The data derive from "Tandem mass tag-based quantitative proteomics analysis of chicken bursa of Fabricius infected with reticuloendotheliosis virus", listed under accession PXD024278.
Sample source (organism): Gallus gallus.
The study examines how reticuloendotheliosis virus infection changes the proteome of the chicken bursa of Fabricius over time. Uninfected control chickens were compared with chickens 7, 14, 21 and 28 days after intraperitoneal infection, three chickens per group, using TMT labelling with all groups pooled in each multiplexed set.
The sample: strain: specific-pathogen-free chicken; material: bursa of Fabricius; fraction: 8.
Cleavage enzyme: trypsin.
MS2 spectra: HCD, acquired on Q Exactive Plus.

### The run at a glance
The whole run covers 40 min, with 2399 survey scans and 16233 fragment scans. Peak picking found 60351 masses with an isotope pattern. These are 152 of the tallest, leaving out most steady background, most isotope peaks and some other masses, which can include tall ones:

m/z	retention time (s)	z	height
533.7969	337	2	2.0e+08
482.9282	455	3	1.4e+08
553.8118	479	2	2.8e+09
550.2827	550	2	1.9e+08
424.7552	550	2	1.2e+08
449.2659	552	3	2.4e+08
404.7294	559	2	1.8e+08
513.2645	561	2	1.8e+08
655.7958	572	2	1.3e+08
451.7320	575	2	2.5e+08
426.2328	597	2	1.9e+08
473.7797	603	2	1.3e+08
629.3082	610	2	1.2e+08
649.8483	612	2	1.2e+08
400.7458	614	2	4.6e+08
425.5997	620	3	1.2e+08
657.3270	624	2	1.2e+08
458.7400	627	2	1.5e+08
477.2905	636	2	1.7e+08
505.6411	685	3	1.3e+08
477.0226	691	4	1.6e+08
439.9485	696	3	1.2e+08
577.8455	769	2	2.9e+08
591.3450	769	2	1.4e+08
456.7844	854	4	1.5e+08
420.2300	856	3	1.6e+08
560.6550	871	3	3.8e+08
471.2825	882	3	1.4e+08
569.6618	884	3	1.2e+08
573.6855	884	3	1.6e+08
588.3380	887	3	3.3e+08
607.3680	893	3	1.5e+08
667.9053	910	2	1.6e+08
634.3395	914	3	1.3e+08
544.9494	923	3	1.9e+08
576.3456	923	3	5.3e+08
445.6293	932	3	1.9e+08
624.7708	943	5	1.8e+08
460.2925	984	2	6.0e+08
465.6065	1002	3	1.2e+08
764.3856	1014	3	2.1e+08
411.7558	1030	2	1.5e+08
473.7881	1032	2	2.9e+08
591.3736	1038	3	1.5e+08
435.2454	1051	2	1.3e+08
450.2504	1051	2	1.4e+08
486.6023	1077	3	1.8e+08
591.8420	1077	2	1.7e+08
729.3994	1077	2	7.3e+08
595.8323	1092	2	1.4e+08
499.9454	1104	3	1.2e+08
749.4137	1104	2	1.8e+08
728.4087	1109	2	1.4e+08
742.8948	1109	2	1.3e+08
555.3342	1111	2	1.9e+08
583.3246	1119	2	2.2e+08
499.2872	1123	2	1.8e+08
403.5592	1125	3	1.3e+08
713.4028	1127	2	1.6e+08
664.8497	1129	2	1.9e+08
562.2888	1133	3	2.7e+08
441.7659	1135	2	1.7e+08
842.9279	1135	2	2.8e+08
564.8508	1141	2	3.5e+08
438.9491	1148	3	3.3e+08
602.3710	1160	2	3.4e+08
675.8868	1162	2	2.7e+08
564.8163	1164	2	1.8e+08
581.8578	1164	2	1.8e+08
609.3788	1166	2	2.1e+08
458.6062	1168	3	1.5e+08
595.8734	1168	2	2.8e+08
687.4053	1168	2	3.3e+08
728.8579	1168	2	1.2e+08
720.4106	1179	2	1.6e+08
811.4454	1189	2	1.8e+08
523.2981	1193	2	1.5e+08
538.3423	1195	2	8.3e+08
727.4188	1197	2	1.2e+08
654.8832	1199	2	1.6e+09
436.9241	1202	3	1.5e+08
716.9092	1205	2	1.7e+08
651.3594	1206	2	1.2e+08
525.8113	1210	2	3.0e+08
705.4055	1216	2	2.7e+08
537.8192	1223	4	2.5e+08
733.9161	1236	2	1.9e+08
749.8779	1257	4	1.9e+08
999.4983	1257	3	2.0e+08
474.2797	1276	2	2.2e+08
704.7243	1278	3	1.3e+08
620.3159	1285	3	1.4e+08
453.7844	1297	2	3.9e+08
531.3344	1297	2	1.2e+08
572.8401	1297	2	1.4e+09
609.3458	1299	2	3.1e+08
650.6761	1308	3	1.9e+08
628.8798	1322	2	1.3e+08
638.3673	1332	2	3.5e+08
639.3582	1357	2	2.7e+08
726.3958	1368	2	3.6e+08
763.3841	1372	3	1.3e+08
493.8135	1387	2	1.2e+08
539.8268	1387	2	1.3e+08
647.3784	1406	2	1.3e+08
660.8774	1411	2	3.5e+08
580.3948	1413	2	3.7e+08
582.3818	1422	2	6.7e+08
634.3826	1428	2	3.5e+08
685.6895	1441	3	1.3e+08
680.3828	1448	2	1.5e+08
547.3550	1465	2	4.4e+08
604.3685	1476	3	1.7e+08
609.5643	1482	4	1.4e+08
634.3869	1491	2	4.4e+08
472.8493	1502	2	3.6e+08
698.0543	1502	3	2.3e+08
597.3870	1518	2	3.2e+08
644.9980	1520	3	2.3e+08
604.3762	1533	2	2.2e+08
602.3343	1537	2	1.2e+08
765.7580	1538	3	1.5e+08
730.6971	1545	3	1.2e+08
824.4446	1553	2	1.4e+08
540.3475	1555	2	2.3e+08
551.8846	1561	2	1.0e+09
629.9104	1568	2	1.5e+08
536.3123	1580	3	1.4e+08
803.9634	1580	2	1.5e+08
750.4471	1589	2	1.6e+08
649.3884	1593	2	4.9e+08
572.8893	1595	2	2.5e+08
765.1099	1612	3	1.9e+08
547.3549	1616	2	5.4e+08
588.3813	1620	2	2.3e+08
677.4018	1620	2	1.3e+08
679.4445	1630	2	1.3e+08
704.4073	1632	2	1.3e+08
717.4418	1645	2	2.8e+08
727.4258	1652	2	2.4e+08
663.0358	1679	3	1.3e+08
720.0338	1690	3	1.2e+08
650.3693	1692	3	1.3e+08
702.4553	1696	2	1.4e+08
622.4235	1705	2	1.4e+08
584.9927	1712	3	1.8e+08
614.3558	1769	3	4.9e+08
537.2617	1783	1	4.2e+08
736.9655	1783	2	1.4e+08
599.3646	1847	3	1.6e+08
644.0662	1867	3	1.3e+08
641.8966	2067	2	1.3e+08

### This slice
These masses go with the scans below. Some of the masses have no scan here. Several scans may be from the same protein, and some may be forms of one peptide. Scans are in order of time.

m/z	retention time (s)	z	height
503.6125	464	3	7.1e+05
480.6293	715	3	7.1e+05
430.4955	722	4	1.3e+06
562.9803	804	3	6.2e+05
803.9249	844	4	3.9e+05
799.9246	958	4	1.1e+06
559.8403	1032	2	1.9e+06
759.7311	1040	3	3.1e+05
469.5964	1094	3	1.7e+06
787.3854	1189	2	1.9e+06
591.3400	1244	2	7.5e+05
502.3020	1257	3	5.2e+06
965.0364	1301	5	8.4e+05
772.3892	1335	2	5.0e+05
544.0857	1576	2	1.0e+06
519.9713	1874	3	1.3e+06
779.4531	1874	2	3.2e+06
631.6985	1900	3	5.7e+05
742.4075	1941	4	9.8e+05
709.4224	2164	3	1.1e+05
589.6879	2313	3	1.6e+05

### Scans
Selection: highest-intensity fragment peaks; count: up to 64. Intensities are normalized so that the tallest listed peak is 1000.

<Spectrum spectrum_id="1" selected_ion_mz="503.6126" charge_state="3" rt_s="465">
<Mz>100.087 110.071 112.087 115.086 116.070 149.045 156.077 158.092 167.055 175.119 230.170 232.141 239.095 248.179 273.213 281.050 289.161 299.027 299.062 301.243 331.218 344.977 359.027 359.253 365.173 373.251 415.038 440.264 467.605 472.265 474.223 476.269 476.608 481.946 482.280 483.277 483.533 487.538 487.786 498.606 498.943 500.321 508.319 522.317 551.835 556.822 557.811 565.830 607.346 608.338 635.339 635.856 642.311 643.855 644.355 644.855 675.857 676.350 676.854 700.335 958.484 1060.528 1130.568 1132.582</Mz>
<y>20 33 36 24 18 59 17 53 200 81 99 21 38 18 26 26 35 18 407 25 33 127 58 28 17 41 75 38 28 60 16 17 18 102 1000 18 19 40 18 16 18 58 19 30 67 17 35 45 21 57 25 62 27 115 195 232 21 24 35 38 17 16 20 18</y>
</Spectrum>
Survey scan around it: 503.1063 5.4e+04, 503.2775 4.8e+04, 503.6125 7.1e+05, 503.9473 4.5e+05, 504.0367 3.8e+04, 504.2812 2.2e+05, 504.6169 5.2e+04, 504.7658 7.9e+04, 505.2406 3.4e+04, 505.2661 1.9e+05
Peak identities: {"y1 +R": 175.119, "y2 +G": 232.141, "b1 +[+229.1629]-T": 331.218, "b3²⁺ +GK[+229.1629]": 373.251, "b7²⁺": 522.317, "b8²⁺ +S": 565.830, "y1-NH3": 158.092, "y8-CH4SO": 700.335, "b8-H2O²⁺": 556.822, "p-CH4SO³⁺": 482.280, "imm. R-NH3": 112.087, "cleaved tag": 230.170}
Candidate: [+229.1629]-TGK[+229.1629]PGGSSM[+15.9949]GR
Assignment confidence: 65%
Alternative assignments: none close

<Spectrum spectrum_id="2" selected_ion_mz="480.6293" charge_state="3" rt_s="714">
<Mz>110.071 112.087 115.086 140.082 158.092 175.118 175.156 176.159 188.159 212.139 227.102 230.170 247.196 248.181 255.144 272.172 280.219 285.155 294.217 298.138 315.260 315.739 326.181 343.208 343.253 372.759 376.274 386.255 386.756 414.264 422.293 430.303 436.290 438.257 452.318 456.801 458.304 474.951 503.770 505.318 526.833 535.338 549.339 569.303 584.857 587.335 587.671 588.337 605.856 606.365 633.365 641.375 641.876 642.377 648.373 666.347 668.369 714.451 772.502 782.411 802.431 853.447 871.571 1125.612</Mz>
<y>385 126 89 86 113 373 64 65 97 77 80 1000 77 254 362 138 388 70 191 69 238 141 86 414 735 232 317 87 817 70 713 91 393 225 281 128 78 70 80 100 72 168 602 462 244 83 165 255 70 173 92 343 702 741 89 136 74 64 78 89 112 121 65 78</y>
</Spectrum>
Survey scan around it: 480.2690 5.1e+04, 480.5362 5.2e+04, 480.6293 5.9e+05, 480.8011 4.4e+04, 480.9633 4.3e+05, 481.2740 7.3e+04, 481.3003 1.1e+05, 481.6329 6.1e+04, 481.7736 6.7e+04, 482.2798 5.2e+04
Peak identities: {"y1 +R": 175.118, "y2 +P": 272.172, "y3 +A": 343.208, "y5 +PE": 569.303, "y5²⁺": 285.155, "y6 +V": 668.369, "y7 +N": 782.411, "y8 +A": 853.447, "b1²⁺ +[+229.1629]-K[+229.1629]": 294.217, "b3 +AN": 772.502, "b3²⁺": 386.756, "b4 +V": 871.571, "b4²⁺": 436.290, "b6²⁺ +PE": 549.339, "b7²⁺ +A": 584.857, "y1-NH3": 158.092, "y2-NH3": 255.144, "y3-NH3": 326.181, "p-NH3³⁺": 474.951, "int(PEA)": 298.138, "imm. R-NH3": 112.087, "cleaved tag": 230.170}
Candidate: [+229.1629]-K[+229.1629]ANVPEAPR
Assignment confidence: 99%
Alternative assignments: none close

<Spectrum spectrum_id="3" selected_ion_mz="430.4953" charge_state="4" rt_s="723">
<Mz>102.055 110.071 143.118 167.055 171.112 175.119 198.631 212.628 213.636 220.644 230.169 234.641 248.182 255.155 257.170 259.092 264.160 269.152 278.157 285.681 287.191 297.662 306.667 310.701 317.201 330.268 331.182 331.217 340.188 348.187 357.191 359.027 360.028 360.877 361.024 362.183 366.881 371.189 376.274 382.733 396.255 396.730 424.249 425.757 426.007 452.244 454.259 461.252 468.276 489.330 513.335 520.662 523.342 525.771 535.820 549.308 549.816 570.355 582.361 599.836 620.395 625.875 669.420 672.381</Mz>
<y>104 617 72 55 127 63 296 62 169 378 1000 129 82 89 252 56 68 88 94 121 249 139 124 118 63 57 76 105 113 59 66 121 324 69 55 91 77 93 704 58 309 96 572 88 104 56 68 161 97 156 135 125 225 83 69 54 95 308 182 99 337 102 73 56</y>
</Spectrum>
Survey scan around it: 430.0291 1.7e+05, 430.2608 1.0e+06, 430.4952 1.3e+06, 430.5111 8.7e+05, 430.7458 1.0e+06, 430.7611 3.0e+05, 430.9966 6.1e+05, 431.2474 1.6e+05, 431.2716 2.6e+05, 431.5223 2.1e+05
Peak identities: {"y1 +K[+229.1629]": 376.274, "y2 +H": 513.335, "y2²⁺": 257.170, "y3 +G": 570.355, "y3²⁺": 285.681, "y4 +V": 669.420, "y8²⁺": 549.308, "y9²⁺ +T": 599.836, "b1 +[+229.1629]-G": 287.191, "b2 +H": 424.249, "b2²⁺": 212.628, "b5²⁺ +PTG": 340.188, "b6²⁺ +L": 396.730, "b7²⁺ +E": 461.252, "b8²⁺ +E": 525.771, "b5-H2O²⁺": 331.182, "b7-H2O²⁺": 452.244, "a2": 396.255, "int(GL-CO)": 143.118, "int(GL)": 171.112, "int(EE)": 259.092, "imm. E": 102.055, "imm. H": 110.071, "cleaved tag": 230.169}
Candidate: [+229.1629]-GHPTGLEEVGHK[+229.1629]
Assignment confidence: 99%
Alternative assignments: none close

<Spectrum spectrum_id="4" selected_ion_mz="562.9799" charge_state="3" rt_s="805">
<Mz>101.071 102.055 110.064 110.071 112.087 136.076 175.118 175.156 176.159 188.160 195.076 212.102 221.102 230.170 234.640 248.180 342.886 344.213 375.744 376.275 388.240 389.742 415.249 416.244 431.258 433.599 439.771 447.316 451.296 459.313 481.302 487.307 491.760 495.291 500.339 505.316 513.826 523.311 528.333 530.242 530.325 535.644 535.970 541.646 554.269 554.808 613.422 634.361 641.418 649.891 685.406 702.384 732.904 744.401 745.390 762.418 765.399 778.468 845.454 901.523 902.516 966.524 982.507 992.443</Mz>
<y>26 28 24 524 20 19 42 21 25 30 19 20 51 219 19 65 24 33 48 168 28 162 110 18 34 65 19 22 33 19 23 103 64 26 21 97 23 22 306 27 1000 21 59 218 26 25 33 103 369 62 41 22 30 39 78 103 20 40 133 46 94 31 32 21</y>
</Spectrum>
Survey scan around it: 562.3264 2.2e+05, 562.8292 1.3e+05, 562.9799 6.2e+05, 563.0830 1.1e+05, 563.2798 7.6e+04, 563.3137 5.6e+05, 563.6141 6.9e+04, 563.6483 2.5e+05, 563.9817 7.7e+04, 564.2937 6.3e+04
Peak identities: {"y1 +K[+229.1629]": 376.275, "y2 +E": 505.316, "y3 +E": 634.361, "y4 +Q": 762.418, "b1 +[+229.1629]-N": 344.213, "b2 +A": 415.249, "b3 +L": 528.333, "b4 +I": 641.418, "b5 +H": 778.468, "b5²⁺": 389.742, "y2-H2O": 487.307, "y4-H2O": 744.401, "y4-NH3": 745.390, "y5-CH4SO": 845.454, "y6-CH4SO": 982.507, "a3": 500.339, "a4": 613.422, "p-CH4SO³⁺": 541.646, "imm. Q": 101.071, "imm. E": 102.055, "imm. H": 110.071, "cleaved tag": 230.170}
Candidate: [+229.1629]-NALIHM[+15.9949]QEEK[+229.1629]
Assignment confidence: 99%
Alternative assignments: none close

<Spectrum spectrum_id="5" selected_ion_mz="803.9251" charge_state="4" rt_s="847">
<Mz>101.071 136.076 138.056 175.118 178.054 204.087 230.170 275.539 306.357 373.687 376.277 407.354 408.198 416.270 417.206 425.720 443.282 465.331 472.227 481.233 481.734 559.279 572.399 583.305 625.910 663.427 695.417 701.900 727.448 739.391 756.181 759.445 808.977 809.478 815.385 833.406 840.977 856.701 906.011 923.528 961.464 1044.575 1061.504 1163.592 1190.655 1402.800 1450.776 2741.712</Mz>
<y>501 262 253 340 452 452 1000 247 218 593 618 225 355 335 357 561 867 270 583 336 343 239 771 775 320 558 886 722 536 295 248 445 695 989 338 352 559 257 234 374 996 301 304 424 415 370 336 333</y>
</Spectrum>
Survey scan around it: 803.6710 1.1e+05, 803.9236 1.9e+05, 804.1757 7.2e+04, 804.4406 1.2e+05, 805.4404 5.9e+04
Peak identities: {"y1 +K[+229.1629]": 376.277, "y3 +PV": 572.399, "y4²⁺ +K[+229.1629]": 465.331, "y8²⁺": 695.417, "y9²⁺ +Q": 759.445, "y10²⁺ +Y": 840.977, "b3 +[+229.1629]-HTD": 583.305, "b4²⁺ +Y": 373.687, "b5 +S": 833.406, "b5²⁺": 417.206, "b6 +Q": 961.464, "b6²⁺": 481.233, "b8²⁺ +VG": 559.279, "y9-CH4SO²⁺": 727.448, "y10-CH4SO²⁺": 808.977, "b5-H2O": 815.385, "b5-H2O²⁺": 408.198, "b6-H2O²⁺": 472.227, "imm. Q": 101.071, "imm. Y": 136.076, "cleaved tag": 230.170, "b6²⁺ iso1": 481.734, "y10-CH4SO²⁺ iso1": 809.478}
Candidate: [+229.1629]-HTDYSQVGANTQYQGQQM[+15.9949]K[+229.1629]PVK[+229.1629] isolated at M+1
Assignment confidence: 98%
Alternative assignments: none close

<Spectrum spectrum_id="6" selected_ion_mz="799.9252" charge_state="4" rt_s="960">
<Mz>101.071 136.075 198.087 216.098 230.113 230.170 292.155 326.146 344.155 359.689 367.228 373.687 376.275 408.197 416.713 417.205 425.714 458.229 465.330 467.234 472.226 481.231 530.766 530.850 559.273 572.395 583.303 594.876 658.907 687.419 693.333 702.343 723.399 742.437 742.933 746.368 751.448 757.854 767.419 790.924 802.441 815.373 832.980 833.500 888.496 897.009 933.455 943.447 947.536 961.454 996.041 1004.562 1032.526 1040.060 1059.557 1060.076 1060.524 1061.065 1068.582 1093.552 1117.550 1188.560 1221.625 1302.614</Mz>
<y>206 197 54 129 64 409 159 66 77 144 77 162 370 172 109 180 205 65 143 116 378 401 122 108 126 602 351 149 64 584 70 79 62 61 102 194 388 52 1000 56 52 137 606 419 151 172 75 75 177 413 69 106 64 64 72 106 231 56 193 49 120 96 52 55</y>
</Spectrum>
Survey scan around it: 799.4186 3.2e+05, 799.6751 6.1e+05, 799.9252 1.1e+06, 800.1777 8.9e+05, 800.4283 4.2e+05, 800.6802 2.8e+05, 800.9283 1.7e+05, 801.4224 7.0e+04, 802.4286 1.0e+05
Peak identities: {"y1 +K[+229.1629]": 376.275, "y3 +PV": 572.395, "y4²⁺ +K[+229.1629]": 465.330, "y5²⁺ +M": 530.850, "y6²⁺ +Q": 594.876, "y7²⁺ +Q": 658.907, "y8²⁺ +G": 687.419, "y9²⁺ +Q": 751.448, "y10²⁺ +Y": 832.980, "y11²⁺ +Q": 897.009, "y12²⁺ +T": 947.536, "y13²⁺ +N": 1004.562, "y15²⁺ +GA": 1068.582, "b1 +[+229.1629]-H": 367.228, "b3 +TD": 583.303, "b3²⁺": 292.155, "b4 +Y": 746.368, "b4²⁺": 373.687, "b5²⁺ +S": 417.205, "b6 +Q": 961.454, "b6²⁺": 481.231, "b7 +V": 1060.524, "b7²⁺": 530.766, "b8 +G": 1117.550, "b8²⁺": 559.273, "b10 +AN": 1302.614, "b11²⁺ +T": 702.343, "y9-NH3²⁺": 742.933, "y11-NH3²⁺": 888.496, "y13-NH3²⁺": 996.041, "y15-NH3²⁺": 1060.076, "b5-H2O²⁺": 408.197, "b6-H2O": 943.447, "b6-H2O²⁺": 472.226, "b11-H2O²⁺": 693.333, "b12-NH3²⁺": 757.854, "a6": 933.455, "a7": 1032.526, "int(SQ-H2O)": 198.087, "int(SQ)": 216.098, "int(TQ)": 230.113, "int(NTQ-H2O)": 326.146, "int(NTQ)": 344.155, "imm. Q": 101.071, "imm. Y": 136.075, "cleaved tag": 230.170}
Candidate: [+229.1629]-HTDYSQVGANTQYQGQQMK[+229.1629]PVK[+229.1629] isolated at M+1
Assignment confidence: 99%
Alternative assignments: none close

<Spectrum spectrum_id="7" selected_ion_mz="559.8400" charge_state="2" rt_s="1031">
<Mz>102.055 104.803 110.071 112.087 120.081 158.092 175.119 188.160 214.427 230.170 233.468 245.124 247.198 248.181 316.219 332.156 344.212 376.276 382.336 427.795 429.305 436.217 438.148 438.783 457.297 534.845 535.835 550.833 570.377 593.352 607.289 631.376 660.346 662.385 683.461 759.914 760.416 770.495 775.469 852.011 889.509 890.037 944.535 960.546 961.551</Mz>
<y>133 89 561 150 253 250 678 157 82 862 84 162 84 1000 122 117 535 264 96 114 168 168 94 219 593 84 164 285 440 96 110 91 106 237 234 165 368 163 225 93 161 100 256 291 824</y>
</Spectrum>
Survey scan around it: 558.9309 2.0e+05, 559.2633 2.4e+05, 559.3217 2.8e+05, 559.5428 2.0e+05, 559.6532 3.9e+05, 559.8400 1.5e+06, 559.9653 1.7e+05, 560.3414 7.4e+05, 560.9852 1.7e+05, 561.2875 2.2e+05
Peak identities: {"y1 +R": 175.119, "y4 +SSS": 436.217, "y6 +II": 662.385, "y7 +I": 775.469, "b1 +[+229.1629]-N": 344.212, "b2 +I": 457.297, "b3 +I": 570.377, "b4 +I": 683.461, "b5 +S": 770.495, "y1-NH3": 158.092, "y2-NH3": 245.124, "y3-NH3": 332.156, "a1": 316.219, "a2": 429.305, "p-H2O²⁺": 550.833, "imm. R-NH3": 112.087, "cleaved tag": 230.170}
Candidate: [+229.1629]-NIIISSSR
Assignment confidence: 90%
Alternative assignments: none close

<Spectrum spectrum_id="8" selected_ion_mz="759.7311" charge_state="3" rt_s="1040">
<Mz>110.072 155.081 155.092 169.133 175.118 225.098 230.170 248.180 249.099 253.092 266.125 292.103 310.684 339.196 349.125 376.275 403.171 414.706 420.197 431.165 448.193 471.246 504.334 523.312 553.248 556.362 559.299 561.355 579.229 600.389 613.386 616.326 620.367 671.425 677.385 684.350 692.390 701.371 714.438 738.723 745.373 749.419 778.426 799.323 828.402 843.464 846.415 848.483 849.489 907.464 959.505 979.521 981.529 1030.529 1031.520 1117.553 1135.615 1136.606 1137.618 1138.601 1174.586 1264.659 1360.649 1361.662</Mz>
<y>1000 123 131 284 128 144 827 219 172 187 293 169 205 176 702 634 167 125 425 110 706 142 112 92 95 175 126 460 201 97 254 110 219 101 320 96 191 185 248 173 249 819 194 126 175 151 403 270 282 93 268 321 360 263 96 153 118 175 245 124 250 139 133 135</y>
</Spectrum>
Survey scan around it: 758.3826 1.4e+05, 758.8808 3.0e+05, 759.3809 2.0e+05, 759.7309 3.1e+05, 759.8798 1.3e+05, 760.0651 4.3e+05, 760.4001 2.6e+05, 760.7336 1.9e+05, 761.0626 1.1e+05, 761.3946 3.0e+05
Peak identities: {"y1 +K[+229.1629]": 376.275, "y2 +M[+15.9949]": 523.312, "y3 +P": 620.367, "y3²⁺": 310.684, "y4 +G": 677.385, "y4²⁺": 339.196, "y5 +T": 778.426, "y6 +E": 907.464, "b3 +[+229.1629]-SNQ": 559.299, "b4 +G": 616.326, "b5 +E": 745.373, "b6 +T": 846.415, "b7 +L": 959.505, "b8 +A": 1030.529, "b9 +S": 1117.553, "b10 +G": 1174.586, "y3-CH4SO": 556.362, "y4-CH4SO": 613.386, "y5-CH4SO": 714.438, "b6-H2O": 828.402, "cleaved tag": 230.170}
Candidate: [+229.1629]-SNQGETLASGPVETGPM[+15.9949]K[+229.1629]
Assignment confidence: 99%
Alternative assignments: none close

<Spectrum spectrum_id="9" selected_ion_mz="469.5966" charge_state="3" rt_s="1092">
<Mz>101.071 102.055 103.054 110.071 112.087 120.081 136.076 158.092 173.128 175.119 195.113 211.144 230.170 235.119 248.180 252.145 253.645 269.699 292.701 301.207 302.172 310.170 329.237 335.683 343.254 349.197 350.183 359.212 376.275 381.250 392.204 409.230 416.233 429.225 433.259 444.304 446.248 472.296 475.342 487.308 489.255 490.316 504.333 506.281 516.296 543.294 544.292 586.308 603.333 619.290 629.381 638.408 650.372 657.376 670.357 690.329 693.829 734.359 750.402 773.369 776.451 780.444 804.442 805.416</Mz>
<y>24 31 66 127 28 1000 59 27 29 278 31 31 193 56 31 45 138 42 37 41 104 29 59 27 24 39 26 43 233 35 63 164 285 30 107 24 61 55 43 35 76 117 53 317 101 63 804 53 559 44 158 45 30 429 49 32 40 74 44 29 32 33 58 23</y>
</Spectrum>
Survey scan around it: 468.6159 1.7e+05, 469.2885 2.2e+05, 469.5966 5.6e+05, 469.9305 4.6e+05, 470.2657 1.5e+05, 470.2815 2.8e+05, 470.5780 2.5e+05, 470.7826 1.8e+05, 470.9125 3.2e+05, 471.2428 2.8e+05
Peak identities: {"y1 +R": 175.119, "y3 +PH": 409.230, "y4 +P": 506.281, "y4²⁺": 253.645, "y5 +P": 603.333, "y5²⁺": 302.172, "y6 +F": 750.402, "b1 +[+229.1629]-A": 301.207, "b2 +D": 416.233, "b3 +Q": 544.292, "b4 +L": 657.376, "b5 +F": 804.442, "y1-NH3": 158.092, "y3-NH3": 392.204, "y4-NH3": 489.255, "y5-NH3": 586.308, "a3": 516.296, "a4": 629.381, "a5": 776.451, "int(PP)": 195.113, "int(PH)": 235.119, "int(PPPH)": 429.225, "imm. Q": 101.071, "imm. H": 110.071, "imm. R-NH3": 112.087, "imm. F": 120.081, "cleaved tag": 230.170}
Candidate: [+229.1629]-ADQLFPPPHR
Assignment confidence: 99%
Alternative assignments: none close

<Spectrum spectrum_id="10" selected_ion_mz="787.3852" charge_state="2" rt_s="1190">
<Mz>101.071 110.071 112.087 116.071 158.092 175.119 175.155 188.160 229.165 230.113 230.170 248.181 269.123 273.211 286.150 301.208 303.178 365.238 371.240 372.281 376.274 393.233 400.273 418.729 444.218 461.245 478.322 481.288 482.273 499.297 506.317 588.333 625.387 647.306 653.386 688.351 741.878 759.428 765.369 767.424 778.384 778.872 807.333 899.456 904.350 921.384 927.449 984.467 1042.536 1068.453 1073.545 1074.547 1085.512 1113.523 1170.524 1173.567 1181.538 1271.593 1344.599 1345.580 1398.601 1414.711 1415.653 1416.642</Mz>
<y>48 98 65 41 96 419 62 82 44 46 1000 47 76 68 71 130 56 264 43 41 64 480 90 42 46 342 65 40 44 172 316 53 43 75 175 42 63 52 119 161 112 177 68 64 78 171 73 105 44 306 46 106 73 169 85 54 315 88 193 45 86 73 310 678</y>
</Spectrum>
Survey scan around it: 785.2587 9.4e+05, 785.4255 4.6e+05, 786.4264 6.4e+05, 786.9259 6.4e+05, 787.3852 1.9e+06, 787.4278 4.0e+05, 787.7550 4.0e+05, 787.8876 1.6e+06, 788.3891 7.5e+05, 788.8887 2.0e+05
Peak identities: {"y1 +R": 175.119, "y2 +Q": 303.178, "y4 +GT": 461.245, "y6 +GE": 647.306, "y7 +C[+57.0215]": 807.333, "y8 +N": 921.384, "y9 +F": 1068.453, "y10 +L": 1181.538, "b1 +[+229.1629]-Y": 393.233, "b2 +L": 506.317, "b3 +F": 653.386, "b4 +N": 767.424, "b7 +C[+57.0215]GE": 1113.523, "b9 +GT": 1271.593, "y1-NH3": 158.092, "y2-NH3": 286.150, "y4-NH3": 444.218, "y8-NH3": 904.350, "a1": 365.238, "a2": 478.322, "a3": 625.387, "p-H2O²⁺": 778.384, "p-NH3²⁺": 778.872, "int(TQ)": 230.113, "imm. Q": 101.071, "imm. R-NH3": 112.087, "cleaved tag": 230.170}
Candidate: [+229.1629]-YLFNC[+57.0215]GEGTQR
Assignment confidence: 99%
Alternative assignments: none close
Probable second peptide in the scan: [+229.1629]-AVMGLEQDQPVR (2+, m/z 786.42): y3 371.240, b2 400.273, y4 499.297, b4 588.333, b8 1073.545

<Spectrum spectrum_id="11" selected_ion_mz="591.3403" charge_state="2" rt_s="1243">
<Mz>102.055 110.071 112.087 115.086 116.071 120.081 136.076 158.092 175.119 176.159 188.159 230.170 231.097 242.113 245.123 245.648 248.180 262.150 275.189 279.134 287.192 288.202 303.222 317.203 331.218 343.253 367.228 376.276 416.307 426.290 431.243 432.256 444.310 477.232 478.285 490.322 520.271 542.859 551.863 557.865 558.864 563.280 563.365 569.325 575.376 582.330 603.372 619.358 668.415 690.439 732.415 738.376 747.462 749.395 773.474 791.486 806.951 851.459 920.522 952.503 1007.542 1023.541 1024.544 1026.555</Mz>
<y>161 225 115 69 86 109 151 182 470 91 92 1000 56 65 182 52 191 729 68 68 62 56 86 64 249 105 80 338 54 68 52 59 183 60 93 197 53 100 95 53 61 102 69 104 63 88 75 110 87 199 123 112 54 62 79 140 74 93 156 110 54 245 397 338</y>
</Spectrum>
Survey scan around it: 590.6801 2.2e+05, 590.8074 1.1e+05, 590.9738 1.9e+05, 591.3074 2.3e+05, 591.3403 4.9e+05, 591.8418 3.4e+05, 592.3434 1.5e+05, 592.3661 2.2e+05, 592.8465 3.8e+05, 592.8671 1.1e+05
Peak identities: {"y1 +R": 175.119, "y2 +S": 262.150, "y6": 738.376, "y7 +L": 851.459, "b1 +[+229.1629]-T": 331.218, "b4 +LFV": 690.439, "b5 +T": 791.486, "b6 +E": 920.522, "y1-NH3": 158.092, "y2-NH3": 245.123, "b2-H2O": 426.290, "b5-H2O": 773.474, "a1": 303.222, "a2": 416.307, "p-H2O²⁺": 582.330, "int(FVTE)": 477.232, "imm. E": 102.055, "imm. R-NH3": 112.087, "imm. F": 120.081, "cleaved tag": 230.170}
Candidate: [+229.1629]-TLFVTESR
Assignment confidence: 99%
Alternative assignments: none close

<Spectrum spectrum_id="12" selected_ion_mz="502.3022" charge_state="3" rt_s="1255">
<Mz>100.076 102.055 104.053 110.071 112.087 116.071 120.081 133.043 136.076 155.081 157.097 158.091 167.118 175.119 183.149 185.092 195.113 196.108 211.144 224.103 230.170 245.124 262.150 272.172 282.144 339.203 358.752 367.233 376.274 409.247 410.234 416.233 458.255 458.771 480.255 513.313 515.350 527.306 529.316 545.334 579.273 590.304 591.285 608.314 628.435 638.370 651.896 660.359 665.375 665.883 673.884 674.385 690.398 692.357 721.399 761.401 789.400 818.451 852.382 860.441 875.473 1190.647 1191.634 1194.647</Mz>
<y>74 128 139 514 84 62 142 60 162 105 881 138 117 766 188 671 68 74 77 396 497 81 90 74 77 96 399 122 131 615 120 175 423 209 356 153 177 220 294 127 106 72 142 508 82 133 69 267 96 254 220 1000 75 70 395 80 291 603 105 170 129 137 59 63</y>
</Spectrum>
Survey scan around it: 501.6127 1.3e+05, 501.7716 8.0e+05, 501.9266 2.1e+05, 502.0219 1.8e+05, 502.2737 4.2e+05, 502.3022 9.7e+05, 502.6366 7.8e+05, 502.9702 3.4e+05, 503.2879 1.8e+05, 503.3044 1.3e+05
Peak identities: {"y1 +R": 175.119, "y4²⁺ +AIK[+229.1629]": 358.752, "y7²⁺ +LME": 545.334, "b2 +[+229.1629]-GE": 416.233, "b3 +L": 529.316, "b4 +M": 660.359, "b5 +E": 789.400, "b6 +A": 860.441, "y1-NH3": 158.091, "y2-NH3": 515.350, "y3-NH3": 628.435, "a5": 761.401, "imm. E": 102.055, "imm. M": 104.053, "imm. R-NH3": 112.087, "cleaved tag": 230.170}
Candidate: [+229.1629]-GELMEAIK[+229.1629]R
Assignment confidence: 99%
Alternative assignments: none close

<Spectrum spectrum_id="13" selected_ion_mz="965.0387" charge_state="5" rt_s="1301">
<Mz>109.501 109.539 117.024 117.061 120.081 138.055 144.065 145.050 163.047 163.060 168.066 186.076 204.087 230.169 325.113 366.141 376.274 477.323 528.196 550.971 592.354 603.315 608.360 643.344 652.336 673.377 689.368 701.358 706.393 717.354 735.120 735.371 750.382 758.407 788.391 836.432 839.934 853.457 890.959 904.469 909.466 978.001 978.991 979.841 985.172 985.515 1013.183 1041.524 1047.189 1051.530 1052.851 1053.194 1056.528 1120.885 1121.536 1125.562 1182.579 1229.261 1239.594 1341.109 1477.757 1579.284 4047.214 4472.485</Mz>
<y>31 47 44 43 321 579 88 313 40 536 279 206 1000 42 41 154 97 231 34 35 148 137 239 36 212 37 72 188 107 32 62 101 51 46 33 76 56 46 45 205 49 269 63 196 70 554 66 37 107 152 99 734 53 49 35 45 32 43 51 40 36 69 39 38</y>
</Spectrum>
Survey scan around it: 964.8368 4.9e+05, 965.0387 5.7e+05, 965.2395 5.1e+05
Peak identities: {"y1 +K[+229.1629]": 376.274, "y2 +T": 477.323, "y3 +D": 592.354, "y4 +N": 706.393, "y5 +F": 853.457, "b6²⁺": 608.360, "b9²⁺ +EGN": 758.407, "b10²⁺ +Y": 839.934, "b11²⁺ +E": 904.469, "b11³⁺": 603.315, "b12²⁺ +F": 978.001, "b12³⁺": 652.336, "b13²⁺ +F": 1051.530, "b13³⁺": 701.358, "b14³⁺ +F": 750.382, "b15³⁺ +N": 788.391, "b16²⁺ +D": 1239.594, "y4-NH3": 689.368, "y5-NH3": 836.432, "ox HexNAc fragment": 138.055, "ox HexNAc fragment": 144.065, "ox HexNAc-2H2O": 168.066, "ox HexNAc-H2O": 186.076, "ox HexNAc": 204.087, "ox HexHexNAc": 366.141, "ox Hex2HexNAc": 528.196, "Y0³⁺": 985.515, "Y1³⁺": 1053.194, "Y2³⁺": 1120.885, "Y0²⁺": 1477.757, "Y1²⁺": 1579.284, "imm. F": 120.081, "cleaved tag": 230.169}
Candidate: [+229.1629]-RVEK[+229.1629]EDEGNYEFFFN[+1864.6342]DTK[+229.1629] isolated at M+2
Assignment confidence: 90%
Alternative assignments: none close

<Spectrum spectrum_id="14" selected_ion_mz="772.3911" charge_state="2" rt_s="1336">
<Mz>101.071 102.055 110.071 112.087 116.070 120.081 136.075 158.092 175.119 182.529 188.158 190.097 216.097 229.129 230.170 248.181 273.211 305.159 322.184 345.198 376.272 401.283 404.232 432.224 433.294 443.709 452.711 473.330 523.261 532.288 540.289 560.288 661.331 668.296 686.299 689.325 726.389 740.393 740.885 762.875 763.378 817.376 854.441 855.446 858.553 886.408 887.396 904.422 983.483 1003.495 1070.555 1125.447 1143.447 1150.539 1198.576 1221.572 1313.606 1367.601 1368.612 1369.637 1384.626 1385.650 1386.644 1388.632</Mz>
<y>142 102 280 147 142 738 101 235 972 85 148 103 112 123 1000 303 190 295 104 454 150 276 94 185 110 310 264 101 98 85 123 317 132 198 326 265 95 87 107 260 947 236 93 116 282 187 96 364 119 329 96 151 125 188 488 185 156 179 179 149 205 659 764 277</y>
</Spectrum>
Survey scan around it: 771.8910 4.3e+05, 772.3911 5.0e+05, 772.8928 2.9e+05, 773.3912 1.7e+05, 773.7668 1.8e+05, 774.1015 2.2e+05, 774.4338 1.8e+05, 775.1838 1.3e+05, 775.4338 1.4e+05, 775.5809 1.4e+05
Peak identities: {"y1 +R": 175.119, "y2 +F": 322.184, "y4 +FA": 540.289, "y6 +SV": 726.389, "y7 +Q": 854.441, "y8 +E": 983.483, "y10 +SQ": 1198.576, "b1 +[+229.1629]-D": 345.198, "b2 +S": 432.224, "b3 +Q": 560.288, "b4 +E": 689.325, "b5 +Q": 817.376, "b6 +S": 904.422, "b7 +V": 1003.495, "b8 +F": 1150.539, "b9 +A": 1221.572, "y1-NH3": 158.092, "y2-NH3": 305.159, "y4-NH3": 523.261, "b6-H2O": 886.408, "b6-NH3": 887.396, "a2": 404.232, "a3": 532.288, "a4": 661.331, "p-H2O²⁺": 762.875, "p-NH3²⁺": 763.378, "int(SQ)": 216.097, "imm. Q": 101.071, "imm. E": 102.055, "imm. R-NH3": 112.087, "imm. F": 120.081, "cleaved tag": 230.170, "y7 iso1": 855.446}
Candidate: [+229.1629]-DSQEQSVFAFR isolated at M+1
Assignment confidence: 99%
Alternative assignments: none close

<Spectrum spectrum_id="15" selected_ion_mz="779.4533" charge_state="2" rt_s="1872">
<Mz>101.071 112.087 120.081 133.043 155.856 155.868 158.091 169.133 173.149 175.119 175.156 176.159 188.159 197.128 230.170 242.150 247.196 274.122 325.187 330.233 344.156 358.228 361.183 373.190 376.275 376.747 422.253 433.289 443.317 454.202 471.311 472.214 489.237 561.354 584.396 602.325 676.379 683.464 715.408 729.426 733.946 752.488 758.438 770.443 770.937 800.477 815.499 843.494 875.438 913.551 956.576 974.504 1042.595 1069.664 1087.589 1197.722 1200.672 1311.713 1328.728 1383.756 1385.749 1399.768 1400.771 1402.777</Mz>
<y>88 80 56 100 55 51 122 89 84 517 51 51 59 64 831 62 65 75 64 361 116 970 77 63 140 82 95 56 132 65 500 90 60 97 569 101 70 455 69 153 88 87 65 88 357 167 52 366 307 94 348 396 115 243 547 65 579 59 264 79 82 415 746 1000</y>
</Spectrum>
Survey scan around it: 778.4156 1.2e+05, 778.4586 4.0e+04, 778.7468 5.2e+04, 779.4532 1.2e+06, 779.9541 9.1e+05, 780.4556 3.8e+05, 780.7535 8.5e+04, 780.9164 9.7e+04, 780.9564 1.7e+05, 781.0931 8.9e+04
Peak identities: {"y1 +R": 175.119, "y3 +GE": 361.183, "y4 +Q": 489.237, "y5 +L": 602.325, "y6 +L": 715.408, "y7 +C[+57.0215]": 875.438, "y8 +V": 974.504, "y9 +L": 1087.589, "y10 +I": 1200.672, "b1 +[+229.1629]-Q": 358.228, "b2 +I": 471.311, "b3 +L": 584.396, "b4 +V": 683.464, "b5 +C[+57.0215]": 843.494, "b6 +L": 956.576, "b7 +L": 1069.664, "b8 +Q": 1197.722, "y1-NH3": 158.091, "y3-NH3": 344.156, "y4-NH3": 472.214, "a1": 330.233, "a2": 443.317, "a5": 815.499, "p-H2O²⁺": 770.443, "p-NH3²⁺": 770.937, "int(LQ)": 242.150, "int(C[+57.0215]L)": 274.122, "int(LVC[+57.0215])": 373.190, "imm. Q": 101.071, "imm. R-NH3": 112.087, "imm. C(cam)": 133.043, "cleaved tag": 230.170}
Candidate: [+229.1629]-QILVC[+57.0215]LLQGER
Assignment confidence: 99%
Alternative assignments: none close

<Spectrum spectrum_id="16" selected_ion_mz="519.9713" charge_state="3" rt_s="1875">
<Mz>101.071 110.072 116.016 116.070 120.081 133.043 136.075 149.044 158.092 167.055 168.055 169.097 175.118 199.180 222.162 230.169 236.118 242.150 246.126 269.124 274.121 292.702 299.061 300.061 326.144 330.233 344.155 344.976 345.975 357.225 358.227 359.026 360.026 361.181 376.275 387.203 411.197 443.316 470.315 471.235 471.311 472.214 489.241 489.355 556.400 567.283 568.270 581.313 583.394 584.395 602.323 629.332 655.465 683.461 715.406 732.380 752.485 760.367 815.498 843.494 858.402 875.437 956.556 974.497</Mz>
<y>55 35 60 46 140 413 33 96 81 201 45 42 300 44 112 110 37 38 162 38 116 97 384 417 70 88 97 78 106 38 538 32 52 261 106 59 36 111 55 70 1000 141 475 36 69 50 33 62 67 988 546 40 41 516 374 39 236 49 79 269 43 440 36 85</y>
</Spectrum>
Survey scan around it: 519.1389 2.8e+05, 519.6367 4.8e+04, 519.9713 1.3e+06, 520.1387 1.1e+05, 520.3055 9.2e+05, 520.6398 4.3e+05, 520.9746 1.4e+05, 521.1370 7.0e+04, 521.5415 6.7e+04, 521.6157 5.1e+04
The same neutral mass as scan 15, at another charge and at about the same time. Shared peaks include scan 15's b5, y1, y3, y4, y5, y6, y7 and y8.
Peak identities: {"y1 +R": 175.118, "y3 +GE": 361.181, "y4 +Q": 489.241, "y5 +L": 602.323, "y6 +L": 715.406, "y7 +C[+57.0215]": 875.437, "y8 +V": 974.497, "b1 +[+229.1629]-Q": 358.227, "b2 +I": 471.311, "b3 +L": 584.395, "b4 +V": 683.461, "b5 +C[+57.0215]": 843.494, "y1-NH3": 158.092, "y3-NH3": 344.155, "y4-NH3": 472.214, "y4-H2O²⁺": 236.118, "y7-NH3": 858.402, "a1": 330.233, "a2": 443.316, "a3": 556.400, "a4": 655.465, "a5": 815.498, "int(LQ)": 242.150, "int(C[+57.0215]L-CO)": 246.126, "int(C[+57.0215]L)": 274.121, "int(C[+57.0215]LL)": 387.203, "imm. Q": 101.071, "imm. C(cam)": 133.043, "cleaved tag": 230.169}
Candidate: [+229.1629]-QILVC[+57.0215]LLQGER
Assignment confidence: 99%
Alternative assignments: none close

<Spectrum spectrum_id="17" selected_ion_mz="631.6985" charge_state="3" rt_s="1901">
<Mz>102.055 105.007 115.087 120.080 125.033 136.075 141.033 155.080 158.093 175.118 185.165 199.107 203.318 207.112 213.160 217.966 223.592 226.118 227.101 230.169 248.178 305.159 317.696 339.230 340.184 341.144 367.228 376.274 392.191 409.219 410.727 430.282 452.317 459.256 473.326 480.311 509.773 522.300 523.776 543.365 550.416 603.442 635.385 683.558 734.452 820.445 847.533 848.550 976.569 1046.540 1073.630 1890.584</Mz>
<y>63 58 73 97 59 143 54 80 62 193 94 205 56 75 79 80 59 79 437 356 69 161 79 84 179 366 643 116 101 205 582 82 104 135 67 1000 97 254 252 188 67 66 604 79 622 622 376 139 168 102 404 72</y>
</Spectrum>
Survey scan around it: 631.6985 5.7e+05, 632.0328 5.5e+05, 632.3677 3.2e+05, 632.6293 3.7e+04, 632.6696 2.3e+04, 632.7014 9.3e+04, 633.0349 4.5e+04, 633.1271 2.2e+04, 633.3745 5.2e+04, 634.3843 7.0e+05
Peak identities: {"y1 +R": 175.118, "y3 +SF": 409.219, "y4 +L": 522.300, "y5 +L": 635.385, "y6 +V": 734.452, "y7 +L": 847.533, "y8 +E": 976.569, "y9 +P": 1073.630, "b1 +[+229.1629]-H": 367.228, "b2 +L": 480.311, "b4²⁺ +PG": 317.696, "b6 +AD": 820.445, "b6²⁺": 410.727, "b7²⁺ +P": 459.256, "b8 +E": 1046.540, "b8²⁺": 523.776, "y1-NH3": 158.093, "y2-NH3": 305.159, "y3-NH3": 392.191, "a1": 339.230, "a2": 452.317, "int(PG)": 155.080, "int(LV-CO)": 185.165, "int(PE-CO)": 199.107, "int(LV)": 213.160, "int(PGA)": 226.118, "int(PE)": 227.101, "int(PEL)": 340.184, "int(PGAD)": 341.144, "imm. E": 102.055, "imm. F": 120.080, "cleaved tag": 230.169}
Candidate: [+229.1629]-HLPGADPELVLLSFR
Assignment confidence: 99%
Alternative assignments: none close

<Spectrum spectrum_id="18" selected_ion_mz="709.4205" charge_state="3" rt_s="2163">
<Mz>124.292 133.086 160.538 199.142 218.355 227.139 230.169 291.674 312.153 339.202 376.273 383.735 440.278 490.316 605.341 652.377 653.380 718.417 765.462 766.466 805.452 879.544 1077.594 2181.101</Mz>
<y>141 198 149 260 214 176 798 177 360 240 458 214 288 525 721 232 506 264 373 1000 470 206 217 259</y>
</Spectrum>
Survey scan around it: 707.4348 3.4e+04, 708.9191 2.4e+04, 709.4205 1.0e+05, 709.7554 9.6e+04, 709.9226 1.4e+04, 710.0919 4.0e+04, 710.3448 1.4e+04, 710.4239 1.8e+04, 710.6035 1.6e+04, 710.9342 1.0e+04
Peak identities: {"y1 +K[+229.1629]": 376.273, "y2 +N": 490.316, "y3 +N[+0.9840]": 605.341, "y4 +I": 718.417, "y5 +S": 805.452, "b5": 653.380, "b6 +I": 766.466, "b7 +L": 879.544, "b9-H2O": 1077.594, "cleaved tag": 230.169}
Candidate: [+229.1629]-GPTPAILESLISIN[+0.9840]NK[+229.1629]
Assignment confidence: 98%
Alternative assignments: none close

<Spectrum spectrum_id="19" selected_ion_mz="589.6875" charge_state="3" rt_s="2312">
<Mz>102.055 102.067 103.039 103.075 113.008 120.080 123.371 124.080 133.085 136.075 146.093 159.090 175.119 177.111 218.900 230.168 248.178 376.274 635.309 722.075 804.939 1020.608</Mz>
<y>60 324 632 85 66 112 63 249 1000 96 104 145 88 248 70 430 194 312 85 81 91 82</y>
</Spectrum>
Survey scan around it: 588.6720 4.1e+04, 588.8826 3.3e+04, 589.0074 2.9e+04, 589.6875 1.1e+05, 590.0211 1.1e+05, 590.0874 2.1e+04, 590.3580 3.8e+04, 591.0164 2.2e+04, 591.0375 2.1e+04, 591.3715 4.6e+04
Peak identities: nothing assigned
Candidate: no reliable match

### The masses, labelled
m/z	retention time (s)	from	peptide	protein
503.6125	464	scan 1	[+229.1629]-TGK[+229.1629]PGGSSM[+15.9949]GR (uncertain)	WIZ, if the peptide is right
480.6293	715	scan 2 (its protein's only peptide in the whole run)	[+229.1629]-K[+229.1629]ANVPEAPR	CEP170B (rests on one peptide)
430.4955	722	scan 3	[+229.1629]-GHPTGLEEVGHK[+229.1629]	WIZ
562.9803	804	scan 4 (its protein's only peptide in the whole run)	[+229.1629]-NALIHM[+15.9949]QEEK[+229.1629]	MICAL1 (rests on one peptide)
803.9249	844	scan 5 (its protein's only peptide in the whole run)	[+229.1629]-HTDYSQVGANTQYQGQQM[+15.9949]K[+229.1629]PVK[+229.1629] isolated at M+1	RBM33 (rests on one peptide)
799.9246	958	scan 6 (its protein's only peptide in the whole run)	[+229.1629]-HTDYSQVGANTQYQGQQMK[+229.1629]PVK[+229.1629] isolated at M+1	RBM33 (rests on one peptide)
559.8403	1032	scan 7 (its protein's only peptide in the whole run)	[+229.1629]-NIIISSSR	HIVEP2 (rests on one peptide)
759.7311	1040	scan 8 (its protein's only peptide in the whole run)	[+229.1629]-SNQGETLASGPVETGPM[+15.9949]K[+229.1629]	MTOR (rests on one peptide)
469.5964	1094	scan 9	[+229.1629]-ADQLFPPPHR	WIZ
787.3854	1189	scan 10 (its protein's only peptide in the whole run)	[+229.1629]-YLFNC[+57.0215]GEGTQR	ELAC2 (rests on one peptide)
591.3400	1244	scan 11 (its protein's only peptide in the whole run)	[+229.1629]-TLFVTESR	SFXN5 (rests on one peptide)
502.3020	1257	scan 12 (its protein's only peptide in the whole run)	[+229.1629]-GELMEAIK[+229.1629]R	MNSOD (rests on one peptide)
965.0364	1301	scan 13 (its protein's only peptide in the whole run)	[+229.1629]-RVEK[+229.1629]EDEGNYEFFFN[+1864.6342]DTK[+229.1629] isolated at M+2	Ig-like domain-containing protein (A0A8V0XX92) (rests on one peptide)
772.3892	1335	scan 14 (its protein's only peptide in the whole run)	[+229.1629]-DSQEQSVFAFR isolated at M+1	CEP170B (rests on one peptide)
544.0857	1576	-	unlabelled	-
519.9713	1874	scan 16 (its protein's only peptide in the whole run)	[+229.1629]-QILVC[+57.0215]LLQGER	ANXA8L1 (rests on one peptide)
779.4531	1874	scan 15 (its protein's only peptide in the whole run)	[+229.1629]-QILVC[+57.0215]LLQGER	ANXA8L1 (rests on one peptide)
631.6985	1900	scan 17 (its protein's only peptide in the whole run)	[+229.1629]-HLPGADPELVLLSFR	SELENOM (rests on one peptide)
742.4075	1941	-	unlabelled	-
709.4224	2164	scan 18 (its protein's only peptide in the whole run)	[+229.1629]-GPTPAILESLISIN[+0.9840]NK[+229.1629]	MTOR (rests on one peptide)
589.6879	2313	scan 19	unlabelled	-

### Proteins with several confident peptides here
- Scans 2 and 14: 2 peptides of Centrosomal protein 170B (CEP170B, A0A8V0ZB66). These scans cover residues 216-226 and 1095-1103 of its 1658 residues.
- Scans 3 and 9: 2 peptides of WIZ zinc finger (WIZ, A0A8V0XKD4). These scans cover residues 735-744 and 827-838 of its 1994 residues. Scan 1 may belong here too.
- Scans 8 and 18: 2 peptides of Serine/threonine-protein kinase TOR (MTOR, F1NUX4). These scans cover residues 1225-1242 and 1393-1408 of its 2521 residues.